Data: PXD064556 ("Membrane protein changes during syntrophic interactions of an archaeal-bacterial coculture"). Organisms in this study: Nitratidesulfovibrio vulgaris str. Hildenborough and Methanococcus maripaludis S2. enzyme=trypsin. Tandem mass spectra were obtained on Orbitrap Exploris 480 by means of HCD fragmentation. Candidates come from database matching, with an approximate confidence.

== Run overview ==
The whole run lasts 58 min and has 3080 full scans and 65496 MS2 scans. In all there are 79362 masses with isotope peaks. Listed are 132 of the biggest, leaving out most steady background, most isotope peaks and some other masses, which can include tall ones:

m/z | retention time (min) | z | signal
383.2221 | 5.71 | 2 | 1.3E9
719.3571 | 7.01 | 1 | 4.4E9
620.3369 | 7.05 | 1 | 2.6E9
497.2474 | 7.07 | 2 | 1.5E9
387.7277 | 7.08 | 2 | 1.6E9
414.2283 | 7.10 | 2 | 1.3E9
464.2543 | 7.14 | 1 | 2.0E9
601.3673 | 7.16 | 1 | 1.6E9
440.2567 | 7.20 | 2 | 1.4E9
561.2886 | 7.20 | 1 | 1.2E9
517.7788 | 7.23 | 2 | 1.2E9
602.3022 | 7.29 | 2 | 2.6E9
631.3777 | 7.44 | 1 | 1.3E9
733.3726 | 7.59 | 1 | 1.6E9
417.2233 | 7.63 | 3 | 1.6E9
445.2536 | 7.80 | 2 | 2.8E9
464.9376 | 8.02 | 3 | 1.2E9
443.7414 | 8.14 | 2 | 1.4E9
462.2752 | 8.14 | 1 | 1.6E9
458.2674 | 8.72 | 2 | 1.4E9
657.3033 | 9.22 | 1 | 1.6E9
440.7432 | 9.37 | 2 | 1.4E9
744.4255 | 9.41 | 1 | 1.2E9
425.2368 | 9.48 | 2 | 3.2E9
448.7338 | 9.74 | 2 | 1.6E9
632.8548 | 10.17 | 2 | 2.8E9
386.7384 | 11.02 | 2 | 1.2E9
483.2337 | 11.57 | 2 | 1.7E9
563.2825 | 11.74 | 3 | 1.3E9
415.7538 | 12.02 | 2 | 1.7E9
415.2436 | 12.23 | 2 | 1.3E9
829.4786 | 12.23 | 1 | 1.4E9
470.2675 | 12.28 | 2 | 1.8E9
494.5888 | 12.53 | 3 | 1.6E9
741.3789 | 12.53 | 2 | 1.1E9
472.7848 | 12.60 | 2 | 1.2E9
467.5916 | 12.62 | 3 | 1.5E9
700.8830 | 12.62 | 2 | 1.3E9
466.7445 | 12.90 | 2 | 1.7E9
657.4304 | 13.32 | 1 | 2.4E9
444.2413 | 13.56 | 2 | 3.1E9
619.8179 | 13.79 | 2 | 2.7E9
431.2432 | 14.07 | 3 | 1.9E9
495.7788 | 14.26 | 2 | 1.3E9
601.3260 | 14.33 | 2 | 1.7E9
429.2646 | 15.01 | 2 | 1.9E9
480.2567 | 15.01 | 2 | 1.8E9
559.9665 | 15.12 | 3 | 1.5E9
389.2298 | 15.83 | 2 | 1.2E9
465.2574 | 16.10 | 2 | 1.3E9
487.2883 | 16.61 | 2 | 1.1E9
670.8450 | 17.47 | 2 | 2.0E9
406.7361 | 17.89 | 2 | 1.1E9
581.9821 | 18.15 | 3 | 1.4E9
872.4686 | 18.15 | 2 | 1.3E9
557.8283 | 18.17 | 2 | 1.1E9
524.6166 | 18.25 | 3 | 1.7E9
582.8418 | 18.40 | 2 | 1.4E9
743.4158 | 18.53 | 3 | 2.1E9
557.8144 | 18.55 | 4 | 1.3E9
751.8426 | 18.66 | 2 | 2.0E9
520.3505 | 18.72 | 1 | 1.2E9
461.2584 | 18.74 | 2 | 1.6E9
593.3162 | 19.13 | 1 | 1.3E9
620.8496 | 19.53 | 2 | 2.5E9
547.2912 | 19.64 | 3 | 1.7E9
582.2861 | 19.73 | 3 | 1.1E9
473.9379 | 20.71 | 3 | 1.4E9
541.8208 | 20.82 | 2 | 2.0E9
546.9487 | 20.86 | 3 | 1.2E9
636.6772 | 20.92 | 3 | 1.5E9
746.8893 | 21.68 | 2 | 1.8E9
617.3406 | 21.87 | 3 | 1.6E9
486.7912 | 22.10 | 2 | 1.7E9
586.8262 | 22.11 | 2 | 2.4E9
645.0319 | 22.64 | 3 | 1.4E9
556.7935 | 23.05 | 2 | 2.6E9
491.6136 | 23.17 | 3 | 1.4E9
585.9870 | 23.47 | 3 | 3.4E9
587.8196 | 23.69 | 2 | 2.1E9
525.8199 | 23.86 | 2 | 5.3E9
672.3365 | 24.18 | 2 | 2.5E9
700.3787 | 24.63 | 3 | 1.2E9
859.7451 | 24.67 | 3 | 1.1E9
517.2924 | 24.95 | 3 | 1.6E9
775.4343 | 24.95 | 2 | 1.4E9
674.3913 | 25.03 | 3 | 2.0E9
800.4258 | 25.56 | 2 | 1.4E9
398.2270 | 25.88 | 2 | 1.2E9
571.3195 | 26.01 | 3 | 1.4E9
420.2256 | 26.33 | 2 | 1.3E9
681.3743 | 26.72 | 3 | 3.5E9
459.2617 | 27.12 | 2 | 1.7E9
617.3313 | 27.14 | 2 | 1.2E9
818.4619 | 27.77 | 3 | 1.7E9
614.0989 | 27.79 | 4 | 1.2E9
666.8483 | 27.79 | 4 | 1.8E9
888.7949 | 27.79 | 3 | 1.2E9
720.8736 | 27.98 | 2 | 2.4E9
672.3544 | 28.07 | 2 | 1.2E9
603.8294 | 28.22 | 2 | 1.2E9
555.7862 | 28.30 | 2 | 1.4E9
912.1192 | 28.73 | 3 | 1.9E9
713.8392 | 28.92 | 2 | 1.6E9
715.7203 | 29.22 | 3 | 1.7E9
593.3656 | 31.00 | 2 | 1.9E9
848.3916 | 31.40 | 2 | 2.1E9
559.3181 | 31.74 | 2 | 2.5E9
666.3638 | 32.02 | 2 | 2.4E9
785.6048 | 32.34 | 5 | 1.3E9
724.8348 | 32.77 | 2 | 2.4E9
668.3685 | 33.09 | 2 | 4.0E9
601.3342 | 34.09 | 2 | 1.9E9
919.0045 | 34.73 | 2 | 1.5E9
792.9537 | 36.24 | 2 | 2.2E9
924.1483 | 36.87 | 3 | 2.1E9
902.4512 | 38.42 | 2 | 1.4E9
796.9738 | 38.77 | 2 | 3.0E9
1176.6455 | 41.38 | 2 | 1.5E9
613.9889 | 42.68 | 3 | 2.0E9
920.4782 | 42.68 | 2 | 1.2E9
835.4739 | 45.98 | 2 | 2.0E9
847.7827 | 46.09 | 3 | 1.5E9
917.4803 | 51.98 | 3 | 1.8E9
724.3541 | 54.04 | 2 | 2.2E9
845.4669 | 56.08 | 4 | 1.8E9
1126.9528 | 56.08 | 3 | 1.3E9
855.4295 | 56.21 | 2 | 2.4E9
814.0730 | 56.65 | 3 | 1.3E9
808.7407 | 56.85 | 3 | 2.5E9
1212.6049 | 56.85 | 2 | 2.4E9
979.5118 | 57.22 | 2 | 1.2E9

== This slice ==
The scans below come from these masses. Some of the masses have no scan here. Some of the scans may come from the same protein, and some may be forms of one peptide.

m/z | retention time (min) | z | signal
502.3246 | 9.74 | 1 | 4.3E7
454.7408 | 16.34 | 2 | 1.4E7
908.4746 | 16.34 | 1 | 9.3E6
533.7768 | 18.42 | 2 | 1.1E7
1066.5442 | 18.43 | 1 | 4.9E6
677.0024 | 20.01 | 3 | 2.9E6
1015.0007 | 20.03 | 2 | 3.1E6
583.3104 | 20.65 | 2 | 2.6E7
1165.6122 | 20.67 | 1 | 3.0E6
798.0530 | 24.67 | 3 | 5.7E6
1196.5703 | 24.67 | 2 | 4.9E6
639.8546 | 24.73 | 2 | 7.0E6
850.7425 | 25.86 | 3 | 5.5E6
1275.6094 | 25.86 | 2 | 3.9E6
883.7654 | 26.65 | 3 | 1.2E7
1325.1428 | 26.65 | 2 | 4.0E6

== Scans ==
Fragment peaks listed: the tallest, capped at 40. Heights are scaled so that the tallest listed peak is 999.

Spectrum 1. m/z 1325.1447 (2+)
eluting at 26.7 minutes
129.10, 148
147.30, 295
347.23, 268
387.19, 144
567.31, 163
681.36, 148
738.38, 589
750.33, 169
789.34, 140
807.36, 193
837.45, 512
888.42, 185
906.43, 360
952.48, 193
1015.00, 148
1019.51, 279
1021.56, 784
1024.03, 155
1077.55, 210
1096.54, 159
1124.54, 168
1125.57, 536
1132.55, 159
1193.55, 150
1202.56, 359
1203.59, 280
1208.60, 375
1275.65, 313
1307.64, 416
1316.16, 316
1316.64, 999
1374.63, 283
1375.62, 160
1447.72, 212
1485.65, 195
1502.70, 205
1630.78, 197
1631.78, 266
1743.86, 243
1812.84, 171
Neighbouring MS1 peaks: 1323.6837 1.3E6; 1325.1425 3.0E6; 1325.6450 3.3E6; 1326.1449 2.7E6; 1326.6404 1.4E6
Proposed peptide: VGTEAYEGVIKQGDSYDVGNGYTVK [99%]
Identified fragments: [(347.23, "y3"), (567.31, "y5"), (681.36, "y6"), (738.38, "y7"), (837.45, "y8"), (952.48, "y9"), (1202.56, "y11"), (1374.63, "y13"), (1502.70, "y14"), (1630.78, "y15"), (1743.86, "y16"), (1015.00, "y19++"), (1096.54, "y20++"), (387.19, "b4"), (750.33, "b7"), (807.36, "b8"), (906.43, "b9"), (1019.51, "b10"), (1275.65, "b12"), (1447.72, "b14"), (1812.84, "b17"), (1485.65, "y14-NH3"), (789.34, "b8-H2O"), (888.42, "b9-H2O"), (1193.55, "b23-H2O++"), (129.10, "a2"), (1316.16, "p-H2O++"), (1316.64, "p-NH3++"), (1631.78, "y15 isotope")]

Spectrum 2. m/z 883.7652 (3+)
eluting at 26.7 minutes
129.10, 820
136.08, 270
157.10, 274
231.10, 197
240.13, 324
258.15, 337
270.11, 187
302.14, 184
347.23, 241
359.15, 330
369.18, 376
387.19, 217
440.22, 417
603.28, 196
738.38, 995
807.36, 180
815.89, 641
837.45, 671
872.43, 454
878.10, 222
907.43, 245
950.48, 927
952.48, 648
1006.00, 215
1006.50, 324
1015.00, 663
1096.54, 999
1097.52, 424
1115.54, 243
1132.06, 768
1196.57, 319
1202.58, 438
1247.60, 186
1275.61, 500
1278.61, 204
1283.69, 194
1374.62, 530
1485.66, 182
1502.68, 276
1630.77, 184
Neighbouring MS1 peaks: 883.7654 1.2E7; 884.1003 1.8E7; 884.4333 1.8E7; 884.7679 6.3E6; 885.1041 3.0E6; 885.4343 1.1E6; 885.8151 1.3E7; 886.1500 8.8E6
Same neutral mass as scan 1, at another charge and at about the same time. Recurring here: that scan's y8, y9, y11, y13, y14, y15, y19++ and y20++.
Proposed peptide: VGTEAYEGVIKQGDSYDVGNGYTVK [99%]
Identified fragments: [(347.23, "y3"), (738.38, "y7"), (837.45, "y8"), (952.48, "y9"), (1115.54, "y10"), (1202.58, "y11"), (1374.62, "y13"), (1502.68, "y14"), (1630.77, "y15"), (815.89, "y15++"), (872.43, "y16++"), (950.48, "y18++"), (1015.00, "y19++"), (1096.54, "y20++"), (1132.06, "y21++"), (1196.57, "y22++"), (1275.61, "y24++"), (157.10, "b2"), (258.15, "b3"), (387.19, "b4"), (1485.66, "y14-NH3"), (1006.00, "y19-H2O++"), (1006.50, "y19-NH3++"), (240.13, "b3-H2O"), (369.18, "b4-H2O"), (440.22, "b5-H2O"), (603.28, "b6-H2O"), (129.10, "a2"), (231.10, "int TE"), (302.14, "int TEA"), (136.08, "imm(Y)")]

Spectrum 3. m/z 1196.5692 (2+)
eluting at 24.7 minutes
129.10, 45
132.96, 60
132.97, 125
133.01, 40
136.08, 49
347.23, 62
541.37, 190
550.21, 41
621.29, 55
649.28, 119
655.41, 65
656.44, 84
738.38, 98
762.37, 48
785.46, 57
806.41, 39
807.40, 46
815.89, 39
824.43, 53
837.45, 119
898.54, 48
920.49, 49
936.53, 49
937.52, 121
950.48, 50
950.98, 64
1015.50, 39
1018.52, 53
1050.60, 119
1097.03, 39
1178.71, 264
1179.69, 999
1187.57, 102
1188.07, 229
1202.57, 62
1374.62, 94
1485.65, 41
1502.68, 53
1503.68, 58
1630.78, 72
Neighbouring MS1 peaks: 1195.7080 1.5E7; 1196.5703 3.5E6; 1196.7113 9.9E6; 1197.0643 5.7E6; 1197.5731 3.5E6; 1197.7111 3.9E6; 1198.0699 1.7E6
Against scan 2, the neutral mass is about 257.15 Da lighter. The peaks in common include that scan's y7, y8, y11, y13, y14, y15, y15++ and y18++.
Proposed peptide: EAYEGVIKQGDSYDVGNGYTVK [90%]
Identified fragments: [(347.23, "y3"), (738.38, "y7"), (837.45, "y8"), (1202.57, "y11"), (1374.62, "y13"), (1502.68, "y14"), (1630.78, "y15"), (815.89, "y15++"), (950.48, "y18++"), (550.21, "b5"), (649.28, "b6"), (762.37, "b7"), (1018.52, "b9"), (129.10, "y1-H2O"), (1485.65, "y14-NH3"), (621.29, "a6"), (1187.57, "p-H2O++"), (1188.07, "p-NH3++"), (136.08, "imm(Y)"), (950.98, "y18++ isotope"), (1503.68, "y14 isotope")]

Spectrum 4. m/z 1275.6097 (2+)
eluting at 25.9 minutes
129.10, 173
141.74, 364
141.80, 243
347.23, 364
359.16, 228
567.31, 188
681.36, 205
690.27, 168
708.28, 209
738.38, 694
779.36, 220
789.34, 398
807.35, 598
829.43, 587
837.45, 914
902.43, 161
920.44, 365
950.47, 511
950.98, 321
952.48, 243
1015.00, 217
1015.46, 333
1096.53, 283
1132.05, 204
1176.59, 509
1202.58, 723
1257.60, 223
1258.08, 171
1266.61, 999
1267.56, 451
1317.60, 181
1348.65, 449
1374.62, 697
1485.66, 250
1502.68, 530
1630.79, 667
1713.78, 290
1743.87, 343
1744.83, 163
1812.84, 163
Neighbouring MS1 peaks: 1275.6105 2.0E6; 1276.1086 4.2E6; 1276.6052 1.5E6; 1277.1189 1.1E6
Against scan 2, the neutral mass is about 99.07 Da lighter. Recurring here: that scan's y11, y13, y14, y15, y18++, y19++, y20++ and y21++.
Proposed peptide: GTEAYEGVIKQGDSYDVGNGYTVK [99%]
Identified fragments: [(347.23, "y3"), (567.31, "y5"), (681.36, "y6"), (738.38, "y7"), (837.45, "y8"), (952.48, "y9"), (1202.58, "y11"), (1317.60, "y12"), (1374.62, "y13"), (1502.68, "y14"), (1630.79, "y15"), (1743.87, "y16"), (950.47, "y18++"), (1015.00, "y19++"), (1096.53, "y20++"), (1132.05, "y21++"), (359.16, "b4"), (708.28, "b7"), (807.35, "b8"), (920.44, "b9"), (1176.59, "b11"), (1348.65, "b13"), (1713.78, "b16"), (1812.84, "b17"), (129.10, "y1-H2O"), (1485.66, "y14-NH3"), (690.27, "b7-H2O"), (789.34, "b8-H2O"), (902.43, "b9-H2O"), (779.36, "a8"), (1266.61, "p-H2O++")]

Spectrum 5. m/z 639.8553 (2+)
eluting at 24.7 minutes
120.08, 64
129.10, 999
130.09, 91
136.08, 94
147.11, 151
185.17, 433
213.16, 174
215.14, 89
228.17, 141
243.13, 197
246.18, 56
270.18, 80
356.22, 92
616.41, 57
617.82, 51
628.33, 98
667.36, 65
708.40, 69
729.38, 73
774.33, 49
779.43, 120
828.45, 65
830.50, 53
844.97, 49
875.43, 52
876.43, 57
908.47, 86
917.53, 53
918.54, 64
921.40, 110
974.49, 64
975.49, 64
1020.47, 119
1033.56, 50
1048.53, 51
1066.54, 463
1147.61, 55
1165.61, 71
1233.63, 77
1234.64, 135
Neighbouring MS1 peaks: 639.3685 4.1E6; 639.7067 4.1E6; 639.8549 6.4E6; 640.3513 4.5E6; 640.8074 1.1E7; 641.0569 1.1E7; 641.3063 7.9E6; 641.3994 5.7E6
Proposed peptide: IVGTEAYEGVIK [98%]
Identified fragments: [(147.11, "y1"), (708.40, "y6"), (779.43, "y7"), (908.47, "y8"), (1066.54, "y10"), (1165.61, "y11"), (213.16, "b2"), (270.18, "b3"), (129.10, "y1-H2O"), (130.09, "y1-NH3"), (1048.53, "y10-H2O"), (185.17, "a2"), (136.08, "imm(Y)")]

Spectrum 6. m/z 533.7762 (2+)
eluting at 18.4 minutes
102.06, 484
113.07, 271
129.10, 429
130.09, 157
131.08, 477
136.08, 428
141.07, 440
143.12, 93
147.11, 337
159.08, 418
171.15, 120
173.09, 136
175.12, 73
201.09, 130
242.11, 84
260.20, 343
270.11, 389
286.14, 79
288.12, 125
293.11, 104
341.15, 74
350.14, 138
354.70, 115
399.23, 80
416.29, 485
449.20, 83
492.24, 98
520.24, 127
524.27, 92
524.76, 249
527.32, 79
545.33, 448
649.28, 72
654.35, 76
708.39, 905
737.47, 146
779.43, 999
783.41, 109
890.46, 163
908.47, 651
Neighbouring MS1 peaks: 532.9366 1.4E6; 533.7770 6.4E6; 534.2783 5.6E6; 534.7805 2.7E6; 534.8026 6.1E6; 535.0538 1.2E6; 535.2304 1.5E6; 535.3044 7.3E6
Relative to scan 5, this peptide measures about 212.16 Da lighter. The peaks in common include scan 5's y1, y6, y7 and y8.
Proposed peptide: GTEAYEGVIK [99%]
Identified fragments: [(147.11, "y1"), (260.20, "y2"), (416.29, "y4"), (545.33, "y5"), (708.39, "y6"), (354.70, "y6++"), (779.43, "y7"), (908.47, "y8"), (159.08, "b2"), (288.12, "b3"), (129.10, "y1-H2O"), (130.09, "y1-NH3"), (527.32, "y5-H2O"), (890.46, "y8-H2O"), (141.07, "b2-H2O"), (270.11, "b3-H2O"), (341.15, "b4-H2O"), (131.08, "a2"), (173.09, "int EA-CO"), (201.09, "int EA"), (286.14, "int EGV"), (293.11, "int YE"), (350.14, "int YEG"), (449.20, "int YEGV"), (102.06, "imm(E)"), (136.08, "imm(Y)")]

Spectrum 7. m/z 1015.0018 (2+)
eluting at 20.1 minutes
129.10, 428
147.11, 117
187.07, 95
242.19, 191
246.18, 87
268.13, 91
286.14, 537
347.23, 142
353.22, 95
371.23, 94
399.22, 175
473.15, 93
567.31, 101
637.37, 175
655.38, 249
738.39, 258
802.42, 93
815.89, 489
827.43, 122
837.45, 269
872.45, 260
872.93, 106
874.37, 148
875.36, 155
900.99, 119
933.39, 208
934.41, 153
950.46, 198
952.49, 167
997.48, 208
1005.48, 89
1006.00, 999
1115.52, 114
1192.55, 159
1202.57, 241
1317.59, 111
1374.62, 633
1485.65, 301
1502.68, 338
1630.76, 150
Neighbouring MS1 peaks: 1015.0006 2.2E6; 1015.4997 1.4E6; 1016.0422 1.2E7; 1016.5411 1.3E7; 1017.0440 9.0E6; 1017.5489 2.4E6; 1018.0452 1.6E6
Against scan 3, this peptide measures about 363.13 Da lighter. Recurring here: that scan's y7, y8, y11, y13, y14, y15, y15++ and y18++. Shifted by that mass: that scan's b5 to 187.07 (b2 here), b6 to 286.14 (b3 here), b9 to 655.38 (b6 here).
Proposed peptide: EGVIKQGDSYDVGNGYTVK [99%]
Identified fragments: [(147.11, "y1"), (246.18, "y2"), (347.23, "y3"), (567.31, "y5"), (738.39, "y7"), (837.45, "y8"), (952.49, "y9"), (1115.52, "y10"), (1202.57, "y11"), (1317.59, "y12"), (1374.62, "y13"), (1502.68, "y14"), (1630.76, "y15"), (815.89, "y15++"), (872.45, "y16++"), (950.46, "y18++"), (187.07, "b2"), (286.14, "b3"), (399.22, "b4"), (655.38, "b6"), (827.43, "b8"), (1192.55, "b11"), (129.10, "y1-H2O"), (1485.65, "y14-NH3"), (268.13, "b3-H2O"), (637.37, "b6-H2O"), (371.23, "a4"), (1006.00, "p-H2O++"), (242.19, "int IK")]

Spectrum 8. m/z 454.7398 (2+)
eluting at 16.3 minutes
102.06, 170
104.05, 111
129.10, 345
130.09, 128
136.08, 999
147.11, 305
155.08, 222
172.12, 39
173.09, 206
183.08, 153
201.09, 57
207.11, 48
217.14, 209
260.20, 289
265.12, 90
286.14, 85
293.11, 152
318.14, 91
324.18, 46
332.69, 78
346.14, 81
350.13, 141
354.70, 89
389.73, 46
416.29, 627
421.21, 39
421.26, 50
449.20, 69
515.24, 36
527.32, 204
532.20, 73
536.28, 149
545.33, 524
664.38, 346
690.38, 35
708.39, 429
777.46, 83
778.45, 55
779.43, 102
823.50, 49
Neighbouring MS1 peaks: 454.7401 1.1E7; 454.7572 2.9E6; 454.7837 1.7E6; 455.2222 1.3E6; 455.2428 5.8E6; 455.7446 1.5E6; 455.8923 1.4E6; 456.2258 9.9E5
Relative to scan 6, this peptide measures about 158.07 Da lighter. The peaks in common include scan 6's y1, y2, y4, y5, y6, y6++ and y7.
Proposed peptide: EAYEGVIK [99%]
Identified fragments: [(147.11, "y1"), (260.20, "y2"), (416.29, "y4"), (545.33, "y5"), (708.39, "y6"), (354.70, "y6++"), (779.43, "y7"), (201.09, "b2"), (129.10, "y1-H2O"), (130.09, "y1-NH3"), (527.32, "y5-H2O"), (690.38, "y6-H2O"), (183.08, "b2-H2O"), (346.14, "b3-H2O"), (532.20, "b5-H2O"), (102.06, "a1"), (173.09, "a2"), (265.12, "int YE-CO"), (286.14, "int EGV"), (293.11, "int YE"), (350.13, "int YEG"), (449.20, "int YEGV"), (136.08, "imm(Y)")]

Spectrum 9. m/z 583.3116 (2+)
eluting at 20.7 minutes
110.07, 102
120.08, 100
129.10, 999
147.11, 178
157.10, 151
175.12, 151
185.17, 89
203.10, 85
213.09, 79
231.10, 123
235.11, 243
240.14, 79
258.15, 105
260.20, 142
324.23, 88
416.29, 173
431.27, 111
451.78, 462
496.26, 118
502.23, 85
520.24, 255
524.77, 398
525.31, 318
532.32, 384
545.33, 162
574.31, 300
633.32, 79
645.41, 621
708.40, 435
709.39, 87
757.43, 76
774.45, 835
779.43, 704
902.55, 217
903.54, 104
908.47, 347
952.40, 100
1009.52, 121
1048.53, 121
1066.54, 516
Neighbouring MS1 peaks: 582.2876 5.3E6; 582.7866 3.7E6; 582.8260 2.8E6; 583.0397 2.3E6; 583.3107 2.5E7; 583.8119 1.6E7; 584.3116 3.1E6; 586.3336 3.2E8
Against scan 6, the neutral mass is about 99.07 Da heavier. Recurring here: that scan's y1, y2, y4, y5, y6, y7 and y8. Shifted by that mass: scan 6's b2 to 258.15 (b3 here).
Proposed peptide: VGTEAYEGVIK [99%]
Identified fragments: [(147.11, "y1"), (260.20, "y2"), (416.29, "y4"), (545.33, "y5"), (708.40, "y6"), (779.43, "y7"), (908.47, "y8"), (1009.52, "y9"), (1066.54, "y10"), (157.10, "b2"), (258.15, "b3"), (496.26, "y9-H2O++"), (1048.53, "y10-H2O"), (524.77, "y10-H2O++"), (240.14, "b3-H2O"), (129.10, "a2"), (574.31, "p-H2O++"), (213.09, "int TE-H2O"), (231.10, "int TE"), (235.11, "int AY")]

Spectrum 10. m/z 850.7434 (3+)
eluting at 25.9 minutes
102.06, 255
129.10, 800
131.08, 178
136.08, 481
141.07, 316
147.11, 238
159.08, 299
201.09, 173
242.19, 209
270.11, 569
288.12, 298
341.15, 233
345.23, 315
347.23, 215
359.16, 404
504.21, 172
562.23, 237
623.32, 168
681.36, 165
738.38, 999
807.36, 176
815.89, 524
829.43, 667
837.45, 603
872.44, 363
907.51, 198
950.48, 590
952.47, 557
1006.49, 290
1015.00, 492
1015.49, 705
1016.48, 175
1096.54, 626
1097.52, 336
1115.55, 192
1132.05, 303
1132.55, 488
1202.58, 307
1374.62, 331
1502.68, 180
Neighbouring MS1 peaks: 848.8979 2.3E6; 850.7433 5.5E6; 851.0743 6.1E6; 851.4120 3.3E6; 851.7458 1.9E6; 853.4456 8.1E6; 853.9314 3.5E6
The same neutral mass as scan 4, in a different charge state and at about the same time. Recurring here: scan 4's y9, y11, y13, y14, y18++, y19++, y20++ and y21++.
Proposed peptide: GTEAYEGVIKQGDSYDVGNGYTVK [99%]
Identified fragments: [(147.11, "y1"), (347.23, "y3"), (681.36, "y6"), (738.38, "y7"), (837.45, "y8"), (952.47, "y9"), (1115.55, "y10"), (1202.58, "y11"), (1374.62, "y13"), (1502.68, "y14"), (815.89, "y15++"), (872.44, "y16++"), (950.48, "y18++"), (1015.00, "y19++"), (1096.54, "y20++"), (1132.05, "y21++"), (159.08, "b2"), (288.12, "b3"), (359.16, "b4"), (807.36, "b8"), (129.10, "y1-H2O"), (1097.52, "y10-H2O"), (1006.49, "y19-NH3++"), (141.07, "b2-H2O"), (270.11, "b3-H2O"), (341.15, "b4-H2O"), (504.21, "b5-H2O"), (131.08, "a2"), (201.09, "int EA"), (242.19, "int IK"), (102.06, "imm(E)"), (136.08, "imm(Y)"), (1132.55, "y21++ isotope")]

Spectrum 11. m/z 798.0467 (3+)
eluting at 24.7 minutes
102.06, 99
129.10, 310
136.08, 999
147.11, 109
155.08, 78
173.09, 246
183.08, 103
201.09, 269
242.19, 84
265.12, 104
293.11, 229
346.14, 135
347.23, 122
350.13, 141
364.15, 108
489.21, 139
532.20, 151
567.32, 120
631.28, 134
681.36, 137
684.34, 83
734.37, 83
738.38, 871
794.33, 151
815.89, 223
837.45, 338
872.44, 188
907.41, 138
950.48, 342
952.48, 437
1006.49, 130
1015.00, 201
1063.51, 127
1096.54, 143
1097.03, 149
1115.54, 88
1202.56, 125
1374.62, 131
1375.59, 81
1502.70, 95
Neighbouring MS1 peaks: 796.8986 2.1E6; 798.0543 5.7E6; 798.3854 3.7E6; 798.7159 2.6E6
The same neutral mass as scan 3, in a different charge state and at about the same time. Recurring here: that scan's y3, y7, y8, y11, y13, y14, y15++ and y18++.
Proposed peptide: EAYEGVIKQGDSYDVGNGYTVK [99%]
Identified fragments: [(147.11, "y1"), (347.23, "y3"), (567.32, "y5"), (681.36, "y6"), (738.38, "y7"), (837.45, "y8"), (952.48, "y9"), (1115.54, "y10"), (1202.56, "y11"), (1374.62, "y13"), (1502.70, "y14"), (815.89, "y15++"), (872.44, "y16++"), (950.48, "y18++"), (1015.00, "y19++"), (1096.54, "y20++"), (201.09, "b2"), (364.15, "b3"), (129.10, "y1-H2O"), (1006.49, "y19-NH3++"), (183.08, "b2-H2O"), (346.14, "b3-H2O"), (532.20, "b5-H2O"), (631.28, "b6-H2O"), (102.06, "a1"), (173.09, "a2"), (242.19, "int IK"), (265.12, "int YT"), (293.11, "int YE"), (350.13, "int YEG"), (136.08, "imm(Y)")]

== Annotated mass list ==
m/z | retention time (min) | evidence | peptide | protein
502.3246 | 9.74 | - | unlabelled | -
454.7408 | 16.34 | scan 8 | EAYEGVIK | slp
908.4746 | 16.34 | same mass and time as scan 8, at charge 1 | EAYEGVIK | slp
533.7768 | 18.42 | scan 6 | GTEAYEGVIK | slp
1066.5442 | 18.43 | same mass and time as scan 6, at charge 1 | GTEAYEGVIK | slp
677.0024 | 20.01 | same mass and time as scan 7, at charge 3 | EGVIKQGDSYDVGNGYTVK | slp
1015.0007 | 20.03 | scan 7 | EGVIKQGDSYDVGNGYTVK | slp
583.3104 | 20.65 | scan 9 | VGTEAYEGVIK | slp
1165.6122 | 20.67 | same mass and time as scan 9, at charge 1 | VGTEAYEGVIK | slp
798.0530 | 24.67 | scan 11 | EAYEGVIKQGDSYDVGNGYTVK | slp
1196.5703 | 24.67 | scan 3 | EAYEGVIKQGDSYDVGNGYTVK | slp
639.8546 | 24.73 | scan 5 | IVGTEAYEGVIK | slp
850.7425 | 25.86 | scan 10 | GTEAYEGVIKQGDSYDVGNGYTVK | slp
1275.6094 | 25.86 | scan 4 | GTEAYEGVIKQGDSYDVGNGYTVK | slp
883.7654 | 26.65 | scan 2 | VGTEAYEGVIKQGDSYDVGNGYTVK | slp
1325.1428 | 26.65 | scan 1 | VGTEAYEGVIKQGDSYDVGNGYTVK | slp

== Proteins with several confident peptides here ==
- Scans 1, 2, 3, 4, 5, 6, 7, 8, 9, 10 and 11: 8 peptides of S-layer protein (slp, Q6M088). These scans cover residues 271-296 of its 575 residues.